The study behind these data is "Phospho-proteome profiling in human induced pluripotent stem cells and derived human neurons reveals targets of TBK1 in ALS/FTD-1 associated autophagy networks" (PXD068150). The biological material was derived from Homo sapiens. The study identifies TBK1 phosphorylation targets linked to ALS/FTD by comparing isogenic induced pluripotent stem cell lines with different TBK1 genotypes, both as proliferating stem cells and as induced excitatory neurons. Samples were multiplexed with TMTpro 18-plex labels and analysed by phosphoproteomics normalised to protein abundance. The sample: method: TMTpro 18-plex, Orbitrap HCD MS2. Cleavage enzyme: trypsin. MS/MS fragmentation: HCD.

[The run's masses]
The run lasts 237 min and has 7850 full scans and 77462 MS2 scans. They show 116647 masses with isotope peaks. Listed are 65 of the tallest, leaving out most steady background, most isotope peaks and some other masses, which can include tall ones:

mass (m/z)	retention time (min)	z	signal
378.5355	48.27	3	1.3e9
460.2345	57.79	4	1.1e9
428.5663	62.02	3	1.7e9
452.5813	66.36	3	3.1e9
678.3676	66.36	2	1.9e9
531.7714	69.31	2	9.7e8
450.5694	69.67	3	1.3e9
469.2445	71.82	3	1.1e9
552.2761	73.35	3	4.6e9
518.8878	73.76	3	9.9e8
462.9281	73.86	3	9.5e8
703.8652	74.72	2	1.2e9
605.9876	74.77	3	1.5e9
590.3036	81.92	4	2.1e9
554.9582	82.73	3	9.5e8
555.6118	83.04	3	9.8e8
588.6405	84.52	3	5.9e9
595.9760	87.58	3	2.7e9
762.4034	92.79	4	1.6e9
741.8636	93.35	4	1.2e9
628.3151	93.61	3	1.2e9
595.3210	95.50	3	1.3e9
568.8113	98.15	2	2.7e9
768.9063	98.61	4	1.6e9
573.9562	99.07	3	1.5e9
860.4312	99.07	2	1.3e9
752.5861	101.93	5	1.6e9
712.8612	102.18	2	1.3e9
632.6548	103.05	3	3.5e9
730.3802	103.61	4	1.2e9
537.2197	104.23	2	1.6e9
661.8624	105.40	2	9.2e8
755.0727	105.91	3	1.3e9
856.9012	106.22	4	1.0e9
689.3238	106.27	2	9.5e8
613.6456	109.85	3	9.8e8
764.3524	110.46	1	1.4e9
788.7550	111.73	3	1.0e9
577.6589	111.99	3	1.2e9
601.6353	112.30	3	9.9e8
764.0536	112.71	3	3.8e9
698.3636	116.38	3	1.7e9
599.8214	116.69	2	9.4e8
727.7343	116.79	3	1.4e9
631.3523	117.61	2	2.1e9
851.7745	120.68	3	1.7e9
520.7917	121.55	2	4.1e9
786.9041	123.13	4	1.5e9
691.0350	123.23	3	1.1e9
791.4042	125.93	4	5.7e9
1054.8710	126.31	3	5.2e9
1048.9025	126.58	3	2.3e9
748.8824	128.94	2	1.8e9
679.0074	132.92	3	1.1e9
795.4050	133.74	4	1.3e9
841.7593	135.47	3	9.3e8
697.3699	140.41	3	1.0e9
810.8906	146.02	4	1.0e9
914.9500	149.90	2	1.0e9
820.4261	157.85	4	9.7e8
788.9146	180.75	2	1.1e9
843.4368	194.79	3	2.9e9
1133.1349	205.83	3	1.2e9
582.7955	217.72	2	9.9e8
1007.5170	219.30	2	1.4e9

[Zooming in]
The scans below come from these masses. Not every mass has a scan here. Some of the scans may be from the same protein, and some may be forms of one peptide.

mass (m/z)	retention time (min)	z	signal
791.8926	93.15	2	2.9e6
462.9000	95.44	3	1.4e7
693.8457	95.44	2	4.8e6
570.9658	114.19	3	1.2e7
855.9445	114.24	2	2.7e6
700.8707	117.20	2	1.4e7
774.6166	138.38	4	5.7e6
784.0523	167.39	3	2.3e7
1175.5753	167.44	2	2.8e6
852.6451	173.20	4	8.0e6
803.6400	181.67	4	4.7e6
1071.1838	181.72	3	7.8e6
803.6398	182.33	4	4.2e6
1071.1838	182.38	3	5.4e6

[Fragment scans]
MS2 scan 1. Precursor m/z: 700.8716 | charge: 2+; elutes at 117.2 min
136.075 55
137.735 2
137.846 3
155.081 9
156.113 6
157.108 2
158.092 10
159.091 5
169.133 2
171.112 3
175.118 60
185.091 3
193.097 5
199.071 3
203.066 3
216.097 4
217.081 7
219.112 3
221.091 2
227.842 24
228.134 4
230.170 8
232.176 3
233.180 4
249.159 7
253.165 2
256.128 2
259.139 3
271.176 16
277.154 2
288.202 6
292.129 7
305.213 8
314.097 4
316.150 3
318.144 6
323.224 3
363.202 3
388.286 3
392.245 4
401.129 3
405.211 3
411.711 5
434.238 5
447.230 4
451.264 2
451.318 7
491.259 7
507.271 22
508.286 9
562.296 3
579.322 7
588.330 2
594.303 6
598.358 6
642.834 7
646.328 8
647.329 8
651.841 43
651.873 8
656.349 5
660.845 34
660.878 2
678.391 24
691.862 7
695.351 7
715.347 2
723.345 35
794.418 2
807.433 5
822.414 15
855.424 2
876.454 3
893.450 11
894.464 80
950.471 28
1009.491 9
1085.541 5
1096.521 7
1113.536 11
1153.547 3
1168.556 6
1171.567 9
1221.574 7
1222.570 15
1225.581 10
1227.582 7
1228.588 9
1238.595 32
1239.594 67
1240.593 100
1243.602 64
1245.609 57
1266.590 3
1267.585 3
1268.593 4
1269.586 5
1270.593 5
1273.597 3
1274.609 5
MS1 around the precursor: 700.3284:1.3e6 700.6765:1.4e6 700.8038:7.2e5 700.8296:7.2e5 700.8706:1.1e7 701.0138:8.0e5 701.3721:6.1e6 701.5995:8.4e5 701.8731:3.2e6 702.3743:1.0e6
Possible identities: {"[+304.2071]-SDSEVAGYIR": "99%"}
From: Probable serine carboxypeptidase CPVL (CPVL, Q9H3G5)
Peak annotations: {"175.118": "y1", "288.202": "y2", "451.264": "y3", "508.286": "y4", "579.322": "y5", "678.391": "y6", "807.433": "y7", "894.464": "y8", "1009.491": "y9", "392.245": "b1", "507.271": "b2", "594.303": "b3", "723.345": "b4", "822.414": "b5", "893.450": "b6", "950.471": "b7", "1113.536": "b8", "157.108": "y1-H2O", "158.092": "y1-NH3", "271.176": "y2-NH3", "434.238": "y3-NH3", "491.259": "y4-NH3", "562.296": "y5-NH3", "876.454": "y8-H2O", "695.351": "a4", "794.418": "a5", "1085.541": "a8", "691.862": "precursor-H2O^2+", "228.134": "internal VAG", "292.129": "internal AGY", "316.150": "internal SEV", "405.211": "internal AGYI", "136.075": "imm Y", "305.213": "whole tag"}

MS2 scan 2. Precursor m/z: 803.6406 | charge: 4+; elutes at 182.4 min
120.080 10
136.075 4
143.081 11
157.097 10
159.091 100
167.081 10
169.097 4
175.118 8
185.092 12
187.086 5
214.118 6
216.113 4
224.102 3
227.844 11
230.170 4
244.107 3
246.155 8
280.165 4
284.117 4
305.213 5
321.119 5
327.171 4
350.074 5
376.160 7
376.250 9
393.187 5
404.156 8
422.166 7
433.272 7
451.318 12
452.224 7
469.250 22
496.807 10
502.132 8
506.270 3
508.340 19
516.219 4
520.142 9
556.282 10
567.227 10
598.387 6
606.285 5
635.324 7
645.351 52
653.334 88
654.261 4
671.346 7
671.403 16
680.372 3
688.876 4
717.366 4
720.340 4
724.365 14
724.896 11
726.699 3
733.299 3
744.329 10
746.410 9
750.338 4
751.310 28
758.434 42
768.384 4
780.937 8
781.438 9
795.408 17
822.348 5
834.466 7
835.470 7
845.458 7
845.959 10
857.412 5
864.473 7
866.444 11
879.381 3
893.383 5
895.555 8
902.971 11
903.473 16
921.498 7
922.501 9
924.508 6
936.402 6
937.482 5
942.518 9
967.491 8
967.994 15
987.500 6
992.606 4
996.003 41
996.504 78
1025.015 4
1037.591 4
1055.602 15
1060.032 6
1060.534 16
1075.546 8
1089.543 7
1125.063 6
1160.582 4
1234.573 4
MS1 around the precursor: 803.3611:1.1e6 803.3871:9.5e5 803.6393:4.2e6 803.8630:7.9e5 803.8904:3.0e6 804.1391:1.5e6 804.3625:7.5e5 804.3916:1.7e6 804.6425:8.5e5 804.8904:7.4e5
Possible identities: {"[+304.2071]-AGPDLPSLPSHALEDEGWAAAAPSPGS[+79.9663]AR": "99%"}
From: Cdc42 effector protein 4 (CDC42EP4, Q9H3Q1)
Peak annotations: {"175.118": "y1", "246.155": "y2", "567.227": "y5", "284.117": "y5^2+", "654.261": "y6", "751.310": "y7", "376.160": "y7^2+", "822.348": "y8", "893.383": "y9", "376.250": "b1", "433.272": "b2", "645.351": "b4", "758.434": "b5", "942.518": "b7", "1055.602": "b8", "688.876": "b11^2+", "780.937": "b13^2+", "845.458": "b14^2+", "902.971": "b15^2+", "967.491": "b16^2+", "996.003": "b17^2+", "469.250": "y5-H3PO4", "556.282": "y6-H3PO4", "653.334": "y7-H3PO4", "733.299": "y7-H2O", "327.171": "y7-H3PO4^2+", "724.365": "y8-H3PO4", "795.408": "y9-H3PO4", "866.444": "y10-H3PO4", "937.482": "y11-H3PO4", "924.508": "b7-H2O", "1037.591": "b8-H2O", "143.081": "internal AA", "157.097": "internal PS-CO", "167.081": "internal PS-H2O", "169.097": "internal AP", "185.092": "internal PS", "214.118": "internal AAA", "216.113": "internal GW-CO", "244.107": "internal GW", "393.187": "internal PSHA", "506.270": "internal PSHAL", "159.091": "imm W", "305.213": "whole tag", "781.438": "b13^2+ isotope", "845.959": "b14^2+ isotope", "903.473": "b15^2+ isotope", "967.994": "b16^2+ isotope", "996.504": "b17^2+ isotope"}

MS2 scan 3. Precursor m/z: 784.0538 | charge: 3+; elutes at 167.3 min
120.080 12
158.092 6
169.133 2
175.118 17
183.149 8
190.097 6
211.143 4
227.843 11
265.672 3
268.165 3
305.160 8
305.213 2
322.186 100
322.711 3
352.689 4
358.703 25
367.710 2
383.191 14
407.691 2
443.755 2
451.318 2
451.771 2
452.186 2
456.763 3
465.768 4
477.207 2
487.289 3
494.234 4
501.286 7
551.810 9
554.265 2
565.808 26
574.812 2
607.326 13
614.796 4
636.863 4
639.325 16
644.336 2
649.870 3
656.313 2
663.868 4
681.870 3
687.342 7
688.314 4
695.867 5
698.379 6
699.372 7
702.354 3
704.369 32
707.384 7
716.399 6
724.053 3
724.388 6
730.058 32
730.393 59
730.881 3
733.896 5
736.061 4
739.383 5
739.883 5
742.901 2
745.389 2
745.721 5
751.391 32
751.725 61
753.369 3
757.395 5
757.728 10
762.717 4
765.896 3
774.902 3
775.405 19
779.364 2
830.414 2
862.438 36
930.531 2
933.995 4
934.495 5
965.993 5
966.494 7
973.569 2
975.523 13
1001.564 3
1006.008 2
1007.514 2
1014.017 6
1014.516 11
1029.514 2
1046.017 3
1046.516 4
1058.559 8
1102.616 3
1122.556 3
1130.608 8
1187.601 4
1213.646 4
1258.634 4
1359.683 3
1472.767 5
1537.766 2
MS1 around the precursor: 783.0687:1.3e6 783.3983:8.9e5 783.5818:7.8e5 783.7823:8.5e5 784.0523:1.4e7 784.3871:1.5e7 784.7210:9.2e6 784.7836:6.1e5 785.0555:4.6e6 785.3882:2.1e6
Possible identities: {"[+304.2071]-S[+79.9663]RADLTAEM[+15.9949]ISAPLGDFR": "99%"}
From: Cdc42 effector protein 4 (CDC42EP4, Q9H3Q1)
Peak annotations: {"175.118": "y1", "322.186": "y2", "494.234": "y4", "704.369": "y6", "352.689": "y6^2+", "775.405": "y7", "862.438": "y8", "975.523": "y9", "1122.556": "y10", "407.691": "b4^2+", "614.796": "b8^2+", "688.314": "b9^2+", "158.092": "y1-NH3", "305.160": "y2-NH3", "477.207": "y4-NH3", "687.342": "y6-NH3", "757.395": "y7-H2O", "1058.559": "y10-CH4SO", "1187.601": "y11-CH4SO", "1258.634": "y12-CH4SO", "1359.683": "y13-CH4SO", "1472.767": "y14-CH4SO", "265.672": "b2-H3PO4^2+", "716.399": "b4-H3PO4", "358.703": "b4-H3PO4^2+", "930.531": "b6-H3PO4", "465.768": "b6-H3PO4^2+", "1001.564": "b7-H3PO4", "501.286": "b7-H3PO4^2+", "1130.608": "b8-H3PO4", "565.808": "b8-H3PO4^2+", "639.325": "b9-H3PO4^2+", "695.867": "b10-H3PO4^2+", "739.383": "b11-H3PO4^2+", "779.364": "b11-H2O^2+", "774.902": "b12-H3PO4^2+", "965.993": "b16-H3PO4^2+", "751.391": "precursor-H3PO4^3+", "762.717": "precursor-CH4SO^3+", "183.149": "internal PL-CO", "211.143": "internal PL", "268.165": "internal PLG", "383.191": "internal PLGD", "120.080": "imm F", "305.213": "whole tag", "739.883": "b11-H3PO4^2+ isotope", "751.725": "precursor-H3PO4^3+ isotope", "966.494": "b16-H3PO4^2+ isotope"}

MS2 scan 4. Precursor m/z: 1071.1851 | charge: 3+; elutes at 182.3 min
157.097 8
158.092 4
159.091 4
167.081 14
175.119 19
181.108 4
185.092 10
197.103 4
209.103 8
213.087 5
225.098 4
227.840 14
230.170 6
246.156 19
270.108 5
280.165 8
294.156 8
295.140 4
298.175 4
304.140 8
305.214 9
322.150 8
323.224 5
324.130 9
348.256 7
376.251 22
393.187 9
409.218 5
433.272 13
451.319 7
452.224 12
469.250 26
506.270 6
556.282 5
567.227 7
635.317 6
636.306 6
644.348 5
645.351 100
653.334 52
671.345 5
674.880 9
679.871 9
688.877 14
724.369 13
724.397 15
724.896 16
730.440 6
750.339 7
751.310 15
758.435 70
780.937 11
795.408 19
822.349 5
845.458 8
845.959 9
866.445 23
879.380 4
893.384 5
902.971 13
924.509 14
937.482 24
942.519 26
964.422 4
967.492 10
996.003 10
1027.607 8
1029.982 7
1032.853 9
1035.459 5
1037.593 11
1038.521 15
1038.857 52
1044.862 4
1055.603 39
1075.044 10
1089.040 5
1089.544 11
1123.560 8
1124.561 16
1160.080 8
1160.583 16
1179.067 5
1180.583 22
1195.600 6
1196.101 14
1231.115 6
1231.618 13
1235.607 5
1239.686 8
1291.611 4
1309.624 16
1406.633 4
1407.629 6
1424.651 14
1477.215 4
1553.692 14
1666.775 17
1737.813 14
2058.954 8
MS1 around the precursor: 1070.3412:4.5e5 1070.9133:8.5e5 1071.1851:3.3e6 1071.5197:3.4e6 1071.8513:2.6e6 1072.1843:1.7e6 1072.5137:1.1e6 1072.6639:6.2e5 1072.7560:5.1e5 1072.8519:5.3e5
Same neutral mass as scan 2, in a different charge state and at about the same time. Recurring here: that scan's b16^2+, b17^2+, y1, y2, y5, y7, y8 and y9.
Possible identities: {"[+304.2071]-AGPDLPSLPSHALEDEGWAAAAPSPGS[+79.9663]AR": "98%"}
From: Cdc42 effector protein 4 (CDC42EP4, Q9H3Q1)
Peak annotations: {"175.119": "y1", "246.156": "y2", "567.227": "y5", "751.310": "y7", "822.349": "y8", "893.384": "y9", "964.422": "y10", "1035.459": "y11", "376.251": "b1", "433.272": "b2", "645.351": "b4", "758.435": "b5", "942.519": "b7", "1055.603": "b8", "1239.686": "b10", "688.877": "b11^2+", "724.397": "b12^2+", "780.937": "b13^2+", "845.458": "b14^2+", "902.971": "b15^2+", "967.492": "b16^2+", "996.003": "b17^2+", "1089.040": "b18^2+", "1124.561": "b19^2+", "1160.080": "b20^2+", "1195.600": "b21^2+", "1231.115": "b22^2+", "158.092": "y1-NH3", "469.250": "y5-H3PO4", "556.282": "y6-H3PO4", "653.334": "y7-H3PO4", "724.369": "y8-H3PO4", "795.408": "y9-H3PO4", "866.445": "y10-H3PO4", "937.482": "y11-H3PO4", "1123.560": "y12-H3PO4", "1180.583": "y13-H3PO4", "1309.624": "y14-H3PO4", "1424.651": "y15-H3PO4", "1553.692": "y16-H3PO4", "1666.775": "y17-H3PO4", "1737.813": "y18-H3PO4", "2058.954": "y21-H3PO4", "1029.982": "y21-H3PO4^2+", "924.509": "b7-H2O", "1037.593": "b8-H2O", "679.871": "b11-H2O^2+", "348.256": "a1", "730.440": "a5", "1027.607": "a8", "1038.521": "precursor-H3PO4^3+", "157.097": "internal PS-CO", "167.081": "internal PS-H2O", "181.108": "internal HA-CO", "185.092": "internal PS", "197.103": "internal SH-CO", "209.103": "internal HA", "213.087": "internal PD", "225.098": "internal SH", "270.108": "internal GPD", "280.165": "internal LPS-H2O", "298.175": "internal LPS", "304.140": "internal PSH-H2O", "322.150": "internal PSH", "393.187": "internal PSHA", "409.218": "internal SHAL", "506.270": "internal PSHAL", "635.317": "internal PSHALE", "159.091": "imm W", "305.214": "whole tag", "724.896": "b12^2+ isotope", "845.959": "b14^2+ isotope", "1038.857": "precursor-H3PO4^3+ isotope", "1089.544": "b18^2+ isotope", "1160.583": "b20^2+ isotope", "1196.101": "b21^2+ isotope", "1231.618": "b22^2+ isotope"}

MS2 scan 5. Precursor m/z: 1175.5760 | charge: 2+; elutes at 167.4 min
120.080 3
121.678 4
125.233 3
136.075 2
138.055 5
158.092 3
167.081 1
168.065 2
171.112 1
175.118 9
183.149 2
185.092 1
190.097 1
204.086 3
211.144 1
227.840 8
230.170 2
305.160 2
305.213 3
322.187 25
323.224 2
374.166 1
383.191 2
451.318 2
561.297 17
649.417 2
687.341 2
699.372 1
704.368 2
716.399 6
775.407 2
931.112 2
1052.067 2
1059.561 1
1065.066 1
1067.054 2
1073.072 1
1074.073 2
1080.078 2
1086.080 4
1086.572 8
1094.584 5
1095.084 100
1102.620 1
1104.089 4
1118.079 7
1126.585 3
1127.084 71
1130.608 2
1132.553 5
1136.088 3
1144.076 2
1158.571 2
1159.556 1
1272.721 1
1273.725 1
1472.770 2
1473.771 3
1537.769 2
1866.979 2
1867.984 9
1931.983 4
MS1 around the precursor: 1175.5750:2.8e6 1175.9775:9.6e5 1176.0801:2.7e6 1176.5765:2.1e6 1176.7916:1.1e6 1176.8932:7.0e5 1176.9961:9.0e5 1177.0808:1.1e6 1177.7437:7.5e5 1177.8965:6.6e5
The same neutral mass as scan 3, in a different charge state and at about the same time. The peaks in common include scan 3's y1, y2, y6 and y7.
Possible identities: {"[+304.2071]-S[+79.9663]RADLTAEM[+15.9949]ISAPLGDFR": "85%"}
From: Cdc42 effector protein 4 (CDC42EP4, Q9H3Q1)
Peak annotations: {"175.118": "y1", "322.187": "y2", "704.368": "y6", "775.407": "y7", "158.092": "y1-NH3", "305.160": "y2-NH3", "687.341": "y6-NH3", "1472.770": "y14-CH4SO", "716.399": "b4-H3PO4", "1130.608": "b8-H3PO4", "1126.585": "precursor-H3PO4^2+", "120.080": "imm F", "305.213": "whole tag"}

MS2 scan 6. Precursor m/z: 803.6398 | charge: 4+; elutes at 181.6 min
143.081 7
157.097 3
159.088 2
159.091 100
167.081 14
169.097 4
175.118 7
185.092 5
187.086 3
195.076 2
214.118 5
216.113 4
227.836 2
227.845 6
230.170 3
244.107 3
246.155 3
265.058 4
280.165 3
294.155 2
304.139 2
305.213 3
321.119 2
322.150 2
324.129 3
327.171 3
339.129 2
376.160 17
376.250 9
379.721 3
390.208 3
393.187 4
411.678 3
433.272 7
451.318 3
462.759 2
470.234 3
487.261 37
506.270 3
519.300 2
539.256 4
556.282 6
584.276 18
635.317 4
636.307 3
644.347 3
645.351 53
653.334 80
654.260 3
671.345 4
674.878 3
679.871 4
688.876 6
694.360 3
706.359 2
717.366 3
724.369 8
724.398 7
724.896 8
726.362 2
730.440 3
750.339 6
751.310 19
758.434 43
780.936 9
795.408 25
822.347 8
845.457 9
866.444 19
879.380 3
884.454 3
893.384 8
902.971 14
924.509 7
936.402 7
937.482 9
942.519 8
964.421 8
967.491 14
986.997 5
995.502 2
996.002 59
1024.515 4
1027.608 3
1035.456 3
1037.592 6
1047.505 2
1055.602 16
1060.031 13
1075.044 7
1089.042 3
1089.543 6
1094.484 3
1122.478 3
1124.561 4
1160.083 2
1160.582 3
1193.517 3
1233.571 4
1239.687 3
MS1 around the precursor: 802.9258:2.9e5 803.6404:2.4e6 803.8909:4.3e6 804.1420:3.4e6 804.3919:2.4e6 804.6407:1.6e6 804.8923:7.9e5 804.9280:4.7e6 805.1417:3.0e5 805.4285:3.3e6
Same precursor as scan 2. A modification may sit on another residue here, which would move the fragments between the two sites. Recurring here: scan 2's b17^2+, y1, y2, y6, y7, y7^2+, y8 and y9.
Possible identities: {"[+304.2071]-AGPDLPSLPSHALEDEGWAAAAPS[+79.9663]PGSAR": "99%"}
From: Cdc42 effector protein 4 (CDC42EP4, Q9H3Q1)
Peak annotations: {"175.118": "y1", "246.155": "y2", "390.208": "y4", "487.261": "y5", "654.260": "y6", "751.310": "y7", "376.160": "y7^2+", "822.347": "y8", "411.678": "y8^2+", "893.384": "y9", "964.421": "y10", "1035.456": "y11", "376.250": "b1", "433.272": "b2", "645.351": "b4", "758.434": "b5", "942.519": "b7", "1055.602": "b8", "1239.687": "b10", "688.876": "b11^2+", "724.398": "b12^2+", "780.936": "b13^2+", "845.457": "b14^2+", "902.971": "b15^2+", "967.491": "b16^2+", "996.002": "b17^2+", "1089.042": "b18^2+", "1124.561": "b19^2+", "1160.083": "b20^2+", "470.234": "y5-NH3", "556.282": "y6-H3PO4", "653.334": "y7-H3PO4", "327.171": "y7-H3PO4^2+", "724.369": "y8-H3PO4", "795.408": "y9-H3PO4", "866.444": "y10-H3PO4", "937.482": "y11-H3PO4", "924.509": "b7-H2O", "1037.592": "b8-H2O", "679.871": "b11-H2O^2+", "986.997": "b17-H2O^2+", "730.440": "a5", "1027.608": "a8", "143.081": "internal AA", "157.097": "internal PS-CO", "167.081": "internal PS-H2O", "169.097": "internal AP", "185.092": "internal PS", "214.118": "internal AAA", "216.113": "internal GW-CO", "244.107": "internal GW", "265.058": "internal PS[+79.9663]", "304.139": "internal PSH-H2O", "322.150": "internal PSH", "393.187": "internal PSHA", "506.270": "internal PSHAL", "635.317": "internal PSHALE", "159.091": "imm W", "305.213": "whole tag", "724.896": "b12^2+ isotope", "1089.543": "b18^2+ isotope", "1160.582": "b20^2+ isotope"}

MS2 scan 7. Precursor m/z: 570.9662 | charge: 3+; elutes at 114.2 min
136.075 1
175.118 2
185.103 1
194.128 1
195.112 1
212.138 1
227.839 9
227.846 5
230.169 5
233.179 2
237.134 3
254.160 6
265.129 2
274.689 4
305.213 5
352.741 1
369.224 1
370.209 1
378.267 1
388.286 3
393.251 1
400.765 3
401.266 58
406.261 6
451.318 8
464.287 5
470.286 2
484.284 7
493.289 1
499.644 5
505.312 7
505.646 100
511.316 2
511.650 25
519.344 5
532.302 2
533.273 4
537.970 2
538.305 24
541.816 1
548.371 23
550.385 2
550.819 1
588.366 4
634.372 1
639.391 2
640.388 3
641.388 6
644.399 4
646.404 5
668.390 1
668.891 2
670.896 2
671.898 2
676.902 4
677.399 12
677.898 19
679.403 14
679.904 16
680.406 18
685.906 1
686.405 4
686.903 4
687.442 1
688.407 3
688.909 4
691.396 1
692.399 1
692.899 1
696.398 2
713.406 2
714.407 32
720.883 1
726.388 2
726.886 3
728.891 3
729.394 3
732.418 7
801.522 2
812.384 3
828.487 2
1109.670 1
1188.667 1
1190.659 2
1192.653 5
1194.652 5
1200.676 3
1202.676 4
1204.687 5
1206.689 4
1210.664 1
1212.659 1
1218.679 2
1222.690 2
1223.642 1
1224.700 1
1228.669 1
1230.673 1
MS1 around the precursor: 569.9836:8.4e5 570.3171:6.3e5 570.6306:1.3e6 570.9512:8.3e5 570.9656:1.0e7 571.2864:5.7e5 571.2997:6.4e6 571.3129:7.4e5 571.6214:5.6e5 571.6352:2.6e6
Possible identities: {"[+304.2071]-TLS[+79.9663]GS[+79.9663]PRPK[+304.2071]": "99%"}
From: CDK5 and ABL1 enzyme substrate 1 (CABLES1, Q8TDN4)
Peak annotations: {"451.318": "y1", "548.371": "y2", "274.689": "y2^2+", "352.741": "y3^2+", "801.522": "y4", "401.266": "y4^2+", "406.261": "b1", "519.344": "b2", "687.442": "y3-NH3", "464.287": "y6-H3PO4^2+", "588.366": "b3-H3PO4", "812.384": "b5-H3PO4", "533.273": "b7-H3PO4^2+", "378.267": "a1", "538.305": "precursor-H3PO4^3+", "305.213": "whole tag"}

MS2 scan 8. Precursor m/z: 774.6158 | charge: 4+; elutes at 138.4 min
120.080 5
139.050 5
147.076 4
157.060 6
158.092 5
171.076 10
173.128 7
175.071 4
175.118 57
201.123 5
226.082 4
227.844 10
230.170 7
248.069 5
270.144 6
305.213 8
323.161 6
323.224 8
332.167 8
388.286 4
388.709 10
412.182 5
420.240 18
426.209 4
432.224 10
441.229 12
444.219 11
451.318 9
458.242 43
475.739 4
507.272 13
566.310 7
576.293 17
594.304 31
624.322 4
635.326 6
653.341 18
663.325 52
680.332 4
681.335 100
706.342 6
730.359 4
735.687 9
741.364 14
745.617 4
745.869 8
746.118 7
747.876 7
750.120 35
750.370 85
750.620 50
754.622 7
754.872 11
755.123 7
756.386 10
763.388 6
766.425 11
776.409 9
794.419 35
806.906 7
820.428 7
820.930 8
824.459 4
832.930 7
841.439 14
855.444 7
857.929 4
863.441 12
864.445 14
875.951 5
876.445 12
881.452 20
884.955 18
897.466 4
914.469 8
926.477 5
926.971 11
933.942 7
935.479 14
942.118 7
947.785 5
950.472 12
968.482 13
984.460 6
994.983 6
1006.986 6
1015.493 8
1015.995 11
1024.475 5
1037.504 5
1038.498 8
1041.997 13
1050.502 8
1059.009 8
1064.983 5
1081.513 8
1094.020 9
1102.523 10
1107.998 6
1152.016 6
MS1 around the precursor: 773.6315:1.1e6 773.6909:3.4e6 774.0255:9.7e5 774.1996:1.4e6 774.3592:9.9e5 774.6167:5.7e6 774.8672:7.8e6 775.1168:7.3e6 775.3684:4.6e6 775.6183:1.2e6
Possible identities: {"[+304.2071]-DSSSLSSC[+57.0215]TSGILEERS[+79.9663]PAFRGPDR": "99%"}
From: Cdc42 effector protein 4 (CDC42EP4, Q9H3Q1)
Peak annotations: {"175.118": "y1", "444.219": "y4", "458.242": "y8^2+", "933.942": "y16^2+", "984.460": "y17^2+", "1107.998": "y19^2+", "420.240": "b1", "507.272": "b2", "594.304": "b3", "681.335": "b4", "794.419": "b5", "881.452": "b6", "968.482": "b7", "158.092": "y1-NH3", "426.209": "y4-H2O", "730.359": "y6-NH3", "897.466": "y8-H2O", "635.326": "y11-H3PO4^2+", "756.386": "y13-H3PO4^2+", "841.439": "y15-H3PO4^2+", "884.955": "y16-H3PO4^2+", "935.479": "y17-H3PO4^2+", "1015.493": "y18-H3PO4^2+", "1059.009": "y19-H3PO4^2+", "1102.523": "y20-H3PO4^2+", "576.293": "b3-H2O", "663.325": "b4-H2O", "776.409": "b5-H2O", "863.441": "b6-H2O", "950.472": "b7-H2O", "1041.997": "b17-H3PO4^2+", "566.310": "a3", "653.341": "a4", "766.425": "a5", "750.120": "precursor-H3PO4^4+", "147.076": "internal SS-CO", "157.060": "internal SS-H2O", "173.128": "internal SL-CO", "175.071": "internal SS", "201.123": "internal SL", "248.069": "internal SC[+57.0215]", "120.080": "imm F", "305.213": "whole tag", "750.370": "precursor-H3PO4^4+ isotope", "750.620": "precursor-H3PO4^4+ 2nd isotope", "1015.995": "y18-H3PO4^2+ isotope"}

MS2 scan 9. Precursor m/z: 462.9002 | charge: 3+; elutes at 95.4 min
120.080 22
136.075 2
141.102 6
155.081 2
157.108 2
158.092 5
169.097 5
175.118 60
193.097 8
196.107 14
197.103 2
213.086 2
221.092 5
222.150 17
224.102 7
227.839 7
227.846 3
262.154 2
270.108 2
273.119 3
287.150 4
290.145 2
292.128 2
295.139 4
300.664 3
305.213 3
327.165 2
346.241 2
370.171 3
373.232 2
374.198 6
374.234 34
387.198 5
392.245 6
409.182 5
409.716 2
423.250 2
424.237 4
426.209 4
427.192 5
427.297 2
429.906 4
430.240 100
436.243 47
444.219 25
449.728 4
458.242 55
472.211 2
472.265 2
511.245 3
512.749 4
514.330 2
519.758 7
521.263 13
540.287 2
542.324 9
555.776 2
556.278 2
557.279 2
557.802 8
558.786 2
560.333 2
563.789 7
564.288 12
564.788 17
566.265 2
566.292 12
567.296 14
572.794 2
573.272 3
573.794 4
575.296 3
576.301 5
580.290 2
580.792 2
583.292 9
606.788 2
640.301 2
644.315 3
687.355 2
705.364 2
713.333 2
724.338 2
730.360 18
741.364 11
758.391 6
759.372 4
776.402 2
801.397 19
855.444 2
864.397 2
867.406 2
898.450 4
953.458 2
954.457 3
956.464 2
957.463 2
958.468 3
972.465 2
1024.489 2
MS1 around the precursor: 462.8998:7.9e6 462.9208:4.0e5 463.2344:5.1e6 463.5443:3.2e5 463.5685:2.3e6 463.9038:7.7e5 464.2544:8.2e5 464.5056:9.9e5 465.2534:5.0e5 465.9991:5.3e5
Relative to scan 8, this peptide measures about 1708.76 Da lighter. Shared peaks include scan 8's y1, y4 and y8^2+.
Possible identities: {"[+304.2071]-S[+79.9663]PAFRGPDR": "99%"}
From: Cdc42 effector protein 4 (CDC42EP4, Q9H3Q1)
Peak annotations: {"175.118": "y1", "290.145": "y2", "387.198": "y3", "444.219": "y4", "300.664": "y5^2+", "374.198": "y6^2+", "409.716": "y7^2+", "458.242": "y8^2+", "472.211": "b1", "640.301": "b3", "606.788": "b8^2+", "157.108": "y1-H2O", "158.092": "y1-NH3", "273.119": "y2-NH3", "370.171": "y3-NH3", "426.209": "y4-H2O", "427.192": "y4-NH3", "583.292": "y5-NH3", "730.360": "y6-NH3", "801.397": "y7-NH3", "898.450": "y8-NH3", "449.728": "y8-NH3^2+", "542.324": "b3-H3PO4", "423.250": "b5-H3PO4^2+", "557.802": "b8-H3PO4^2+", "430.240": "precursor-H3PO4^3+", "141.102": "internal PA-CO", "155.081": "internal GP", "169.097": "internal PA", "213.086": "internal PD", "270.108": "internal GPD", "472.265": "internal PAFR", "120.080": "imm F", "305.213": "whole tag"}

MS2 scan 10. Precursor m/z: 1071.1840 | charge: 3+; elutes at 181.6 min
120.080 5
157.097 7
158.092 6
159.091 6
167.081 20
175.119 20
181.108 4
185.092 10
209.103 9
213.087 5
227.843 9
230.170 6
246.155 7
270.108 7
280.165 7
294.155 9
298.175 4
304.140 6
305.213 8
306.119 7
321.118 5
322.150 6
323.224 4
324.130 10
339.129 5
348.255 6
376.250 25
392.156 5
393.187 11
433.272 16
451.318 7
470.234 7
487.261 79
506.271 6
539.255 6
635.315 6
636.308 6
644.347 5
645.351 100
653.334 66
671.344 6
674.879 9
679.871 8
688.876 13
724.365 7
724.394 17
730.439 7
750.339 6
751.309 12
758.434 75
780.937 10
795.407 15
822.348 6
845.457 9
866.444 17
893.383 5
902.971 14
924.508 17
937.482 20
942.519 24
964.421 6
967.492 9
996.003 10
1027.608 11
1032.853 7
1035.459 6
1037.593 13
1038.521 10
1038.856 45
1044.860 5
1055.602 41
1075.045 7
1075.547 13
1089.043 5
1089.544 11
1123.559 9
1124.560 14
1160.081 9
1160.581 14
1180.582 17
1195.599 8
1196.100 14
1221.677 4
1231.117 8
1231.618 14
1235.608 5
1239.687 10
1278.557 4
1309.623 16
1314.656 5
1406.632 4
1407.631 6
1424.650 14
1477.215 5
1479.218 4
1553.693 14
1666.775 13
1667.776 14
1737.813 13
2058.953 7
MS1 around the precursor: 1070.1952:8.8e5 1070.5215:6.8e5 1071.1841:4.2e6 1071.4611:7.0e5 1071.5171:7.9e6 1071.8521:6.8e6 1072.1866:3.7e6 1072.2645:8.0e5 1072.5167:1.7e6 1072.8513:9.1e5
Same neutral mass as scan 6, in a different charge state and at about the same time. Shared peaks include scan 6's y1, y2, y5, y7, y8, y9, y10 and y11.
Possible identities: {"[+304.2071]-AGPDLPSLPSHALEDEGWAAAAPS[+79.9663]PGSAR": "99%"}
From: Cdc42 effector protein 4 (CDC42EP4, Q9H3Q1)
Peak annotations: {"175.119": "y1", "246.155": "y2", "487.261": "y5", "751.309": "y7", "822.348": "y8", "893.383": "y9", "964.421": "y10", "1035.459": "y11", "1278.557": "y13", "376.250": "b1", "433.272": "b2", "645.351": "b4", "758.434": "b5", "942.519": "b7", "1055.602": "b8", "1239.687": "b10", "688.876": "b11^2+", "724.394": "b12^2+", "780.937": "b13^2+", "845.457": "b14^2+", "902.971": "b15^2+", "967.492": "b16^2+", "996.003": "b17^2+", "1089.043": "b18^2+", "1124.560": "b19^2+", "1160.081": "b20^2+", "1195.599": "b21^2+", "1231.117": "b22^2+", "158.092": "y1-NH3", "470.234": "y5-NH3", "653.334": "y7-H3PO4", "724.365": "y8-H3PO4", "795.407": "y9-H3PO4", "866.444": "y10-H3PO4", "937.482": "y11-H3PO4", "1123.559": "y12-H3PO4", "1180.582": "y13-H3PO4", "1309.623": "y14-H3PO4", "1424.650": "y15-H3PO4", "1553.693": "y16-H3PO4", "1666.775": "y17-H3PO4", "1737.813": "y18-H3PO4", "2058.953": "y21-H3PO4", "924.508": "b7-H2O", "1037.593": "b8-H2O", "1221.677": "b10-H2O", "679.871": "b11-H2O^2+", "348.255": "a1", "730.439": "a5", "1027.608": "a8", "1038.521": "precursor-H3PO4^3+", "157.097": "internal PS-CO", "167.081": "internal PS-H2O", "181.108": "internal HA-CO", "185.092": "internal PS", "209.103": "internal HA", "213.087": "internal PD", "270.108": "internal GPD", "280.165": "internal LPS-H2O", "298.175": "internal LPS", "304.140": "internal PSH-H2O", "322.150": "internal PSH", "393.187": "internal PSHA", "506.271": "internal PSHAL", "635.315": "internal PSHALE", "159.091": "imm W", "305.213": "whole tag", "1089.544": "b18^2+ isotope", "1160.581": "b20^2+ isotope", "1196.100": "b21^2+ isotope", "1231.618": "b22^2+ isotope", "1667.776": "y17-H3PO4 isotope"}

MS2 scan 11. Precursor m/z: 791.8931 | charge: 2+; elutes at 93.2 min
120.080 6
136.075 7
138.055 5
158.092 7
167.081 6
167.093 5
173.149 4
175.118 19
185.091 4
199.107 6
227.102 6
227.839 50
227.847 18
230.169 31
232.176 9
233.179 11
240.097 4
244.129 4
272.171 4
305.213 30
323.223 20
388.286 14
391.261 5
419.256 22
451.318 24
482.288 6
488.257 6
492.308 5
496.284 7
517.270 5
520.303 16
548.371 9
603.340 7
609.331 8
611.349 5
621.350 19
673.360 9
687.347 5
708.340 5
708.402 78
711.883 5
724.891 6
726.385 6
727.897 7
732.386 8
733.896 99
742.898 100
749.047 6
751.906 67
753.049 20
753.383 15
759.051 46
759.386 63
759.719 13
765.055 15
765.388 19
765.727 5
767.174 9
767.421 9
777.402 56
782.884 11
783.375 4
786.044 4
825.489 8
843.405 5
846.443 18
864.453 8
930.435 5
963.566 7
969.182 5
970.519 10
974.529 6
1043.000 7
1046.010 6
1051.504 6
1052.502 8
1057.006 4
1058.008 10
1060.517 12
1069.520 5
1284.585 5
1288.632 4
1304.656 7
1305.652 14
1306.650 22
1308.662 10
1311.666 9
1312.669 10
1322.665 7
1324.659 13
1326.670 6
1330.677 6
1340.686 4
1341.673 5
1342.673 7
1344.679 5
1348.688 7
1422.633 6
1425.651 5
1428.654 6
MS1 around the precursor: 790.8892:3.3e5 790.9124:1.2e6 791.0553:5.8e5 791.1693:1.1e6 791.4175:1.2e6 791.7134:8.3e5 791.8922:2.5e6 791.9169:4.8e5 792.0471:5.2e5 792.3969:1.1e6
Possible identities: {"[+304.2071]-NTTSS[+79.9663]PC[+57.0215]K[+304.2071]": "80%", "[+304.2071]-NTTS[+79.9663]SPC[+57.0215]K[+304.2071]": "15%"}
The site of the modification is ambiguous.
From: Retinoic acid-induced protein 1 (RAI1, Q7Z5J4)
Peak annotations (first sequence): {"451.318": "y1", "611.349": "y2", "708.402": "y3", "419.256": "b1", "520.303": "b2", "621.350": "b3", "864.453": "y5-H3PO4", "603.340": "b3-H2O", "777.402": "b5-H3PO4", "391.261": "a1", "492.308": "a2", "742.898": "precursor-H3PO4^2+", "782.884": "precursor-H2O^2+", "783.375": "precursor-NH3^2+", "305.213": "whole tag"}

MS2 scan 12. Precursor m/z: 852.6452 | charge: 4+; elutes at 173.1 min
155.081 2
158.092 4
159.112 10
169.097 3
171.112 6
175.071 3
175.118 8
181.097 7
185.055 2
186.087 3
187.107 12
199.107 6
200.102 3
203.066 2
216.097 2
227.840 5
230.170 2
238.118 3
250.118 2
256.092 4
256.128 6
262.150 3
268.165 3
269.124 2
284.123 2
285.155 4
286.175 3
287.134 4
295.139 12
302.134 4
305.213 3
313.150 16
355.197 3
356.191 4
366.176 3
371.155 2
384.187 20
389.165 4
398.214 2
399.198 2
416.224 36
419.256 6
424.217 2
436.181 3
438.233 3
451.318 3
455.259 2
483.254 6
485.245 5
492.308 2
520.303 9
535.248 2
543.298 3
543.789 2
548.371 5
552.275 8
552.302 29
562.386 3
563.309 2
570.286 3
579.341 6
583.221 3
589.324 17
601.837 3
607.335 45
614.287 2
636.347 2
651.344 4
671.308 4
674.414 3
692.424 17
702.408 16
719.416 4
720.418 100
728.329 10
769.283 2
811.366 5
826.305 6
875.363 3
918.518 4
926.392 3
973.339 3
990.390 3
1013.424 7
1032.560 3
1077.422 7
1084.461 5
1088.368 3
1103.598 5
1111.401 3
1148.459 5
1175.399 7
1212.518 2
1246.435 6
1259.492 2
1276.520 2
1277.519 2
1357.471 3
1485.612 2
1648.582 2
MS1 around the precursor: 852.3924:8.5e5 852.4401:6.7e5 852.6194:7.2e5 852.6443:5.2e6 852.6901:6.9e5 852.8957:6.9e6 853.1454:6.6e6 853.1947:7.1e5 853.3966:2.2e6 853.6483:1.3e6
Possible identities: no peptide assigned

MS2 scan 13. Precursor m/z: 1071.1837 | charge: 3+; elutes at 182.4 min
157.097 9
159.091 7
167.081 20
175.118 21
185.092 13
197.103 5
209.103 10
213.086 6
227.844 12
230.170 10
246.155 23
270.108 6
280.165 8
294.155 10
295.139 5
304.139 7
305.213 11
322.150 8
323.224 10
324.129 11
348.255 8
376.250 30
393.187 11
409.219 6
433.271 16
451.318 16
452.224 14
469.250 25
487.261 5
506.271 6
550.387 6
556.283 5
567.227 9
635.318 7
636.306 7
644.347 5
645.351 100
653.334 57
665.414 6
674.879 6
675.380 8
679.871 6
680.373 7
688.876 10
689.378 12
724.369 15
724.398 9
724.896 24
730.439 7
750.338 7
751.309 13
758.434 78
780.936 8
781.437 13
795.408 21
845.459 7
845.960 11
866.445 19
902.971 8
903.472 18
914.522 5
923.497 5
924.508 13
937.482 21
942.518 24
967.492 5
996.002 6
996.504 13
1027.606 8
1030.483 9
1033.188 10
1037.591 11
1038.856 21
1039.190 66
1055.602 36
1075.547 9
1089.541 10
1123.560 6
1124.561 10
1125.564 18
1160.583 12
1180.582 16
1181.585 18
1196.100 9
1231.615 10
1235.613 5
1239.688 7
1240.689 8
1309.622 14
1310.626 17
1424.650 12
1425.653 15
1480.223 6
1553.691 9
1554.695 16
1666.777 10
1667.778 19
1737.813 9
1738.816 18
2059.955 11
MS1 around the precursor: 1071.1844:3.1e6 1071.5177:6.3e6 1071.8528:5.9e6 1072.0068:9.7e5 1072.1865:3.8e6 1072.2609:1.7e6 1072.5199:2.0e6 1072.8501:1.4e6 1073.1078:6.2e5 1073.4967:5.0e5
Same neutral mass as scan 6, at another charge. A modification may sit on another residue here, which would move the fragments between the two sites. The peaks in common include scan 6's b14^2+, b15^2+, b16^2+, b17^2+, b19^2+, y1, y2 and y7.
Possible identities: {"[+304.2071]-AGPDLPSLPSHALEDEGWAAAAPSPGS[+79.9663]AR": "95%"}
From: Cdc42 effector protein 4 (CDC42EP4, Q9H3Q1)
Peak annotations: {"175.118": "y1", "246.155": "y2", "567.227": "y5", "751.309": "y7", "376.250": "b1", "433.271": "b2", "645.351": "b4", "758.434": "b5", "942.518": "b7", "1055.602": "b8", "1239.688": "b10", "688.876": "b11^2+", "724.398": "b12^2+", "780.936": "b13^2+", "845.459": "b14^2+", "902.971": "b15^2+", "967.492": "b16^2+", "996.002": "b17^2+", "1124.561": "b19^2+", "469.250": "y5-H3PO4", "556.283": "y6-H3PO4", "653.334": "y7-H3PO4", "724.369": "y8-H3PO4", "795.408": "y9-H3PO4", "866.445": "y10-H3PO4", "937.482": "y11-H3PO4", "1123.560": "y12-H3PO4", "1180.582": "y13-H3PO4", "1309.622": "y14-H3PO4", "1424.650": "y15-H3PO4", "1553.691": "y16-H3PO4", "1666.777": "y17-H3PO4", "1737.813": "y18-H3PO4", "924.508": "b7-H2O", "1037.591": "b8-H2O", "679.871": "b11-H2O^2+", "348.255": "a1", "730.439": "a5", "914.522": "a7", "1027.606": "a8", "157.097": "internal PS-CO", "167.081": "internal PS-H2O", "185.092": "internal PS", "209.103": "internal HA", "213.086": "internal PD", "270.108": "internal GPD", "304.139": "internal PSH-H2O", "322.150": "internal PSH", "393.187": "internal PSHA", "409.219": "internal SHAL", "506.271": "internal PSHAL", "159.091": "imm W", "305.213": "whole tag", "680.373": "b11-H2O^2+ isotope", "689.378": "b11^2+ isotope", "781.437": "b13^2+ isotope", "845.960": "b14^2+ isotope", "996.504": "b17^2+ isotope", "1181.585": "y13-H3PO4 isotope", "1240.689": "b10 isotope", "1310.626": "y14-H3PO4 isotope", "1425.653": "y15-H3PO4 isotope", "1554.695": "y16-H3PO4 isotope", "1667.778": "y17-H3PO4 isotope", "1738.816": "y18-H3PO4 isotope"}

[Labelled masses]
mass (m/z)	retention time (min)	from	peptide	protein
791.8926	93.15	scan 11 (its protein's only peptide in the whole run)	[+304.2071]-NTTSS[+79.9663]PC[+57.0215]K[+304.2071] (site uncertain)	RAI1 (rests on one peptide)
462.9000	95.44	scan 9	[+304.2071]-S[+79.9663]PAFRGPDR	CDC42EP4
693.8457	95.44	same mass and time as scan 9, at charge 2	[+304.2071]-S[+79.9663]PAFRGPDR	CDC42EP4
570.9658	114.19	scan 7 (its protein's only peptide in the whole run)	[+304.2071]-TLS[+79.9663]GS[+79.9663]PRPK[+304.2071]	CABLES1 (rests on one peptide)
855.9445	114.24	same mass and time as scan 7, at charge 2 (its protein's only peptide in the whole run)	[+304.2071]-TLS[+79.9663]GS[+79.9663]PRPK[+304.2071]	CABLES1 (rests on one peptide)
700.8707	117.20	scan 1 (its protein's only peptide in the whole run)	[+304.2071]-SDSEVAGYIR	CPVL (rests on one peptide)
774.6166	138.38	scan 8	[+304.2071]-DSSSLSSC[+57.0215]TSGILEERS[+79.9663]PAFRGPDR	CDC42EP4
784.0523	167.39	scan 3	[+304.2071]-S[+79.9663]RADLTAEM[+15.9949]ISAPLGDFR	CDC42EP4
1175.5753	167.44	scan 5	[+304.2071]-S[+79.9663]RADLTAEM[+15.9949]ISAPLGDFR	CDC42EP4
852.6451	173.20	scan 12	unlabelled	-
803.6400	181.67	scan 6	[+304.2071]-AGPDLPSLPSHALEDEGWAAAAPS[+79.9663]PGSAR	CDC42EP4
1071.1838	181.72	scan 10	[+304.2071]-AGPDLPSLPSHALEDEGWAAAAPS[+79.9663]PGSAR	CDC42EP4
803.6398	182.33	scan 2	[+304.2071]-AGPDLPSLPSHALEDEGWAAAAPSPGS[+79.9663]AR	CDC42EP4
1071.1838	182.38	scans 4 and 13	[+304.2071]-AGPDLPSLPSHALEDEGWAAAAPSPGS[+79.9663]AR	CDC42EP4

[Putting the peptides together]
- Scans 2, 3, 4, 5, 6, 8, 9, 10 and 13: 4 peptides of Cdc42 effector protein 4 (CDC42EP4, Q9H3Q1). These scans cover residues 18-35, 269-297 and 306-330 of its 356 residues.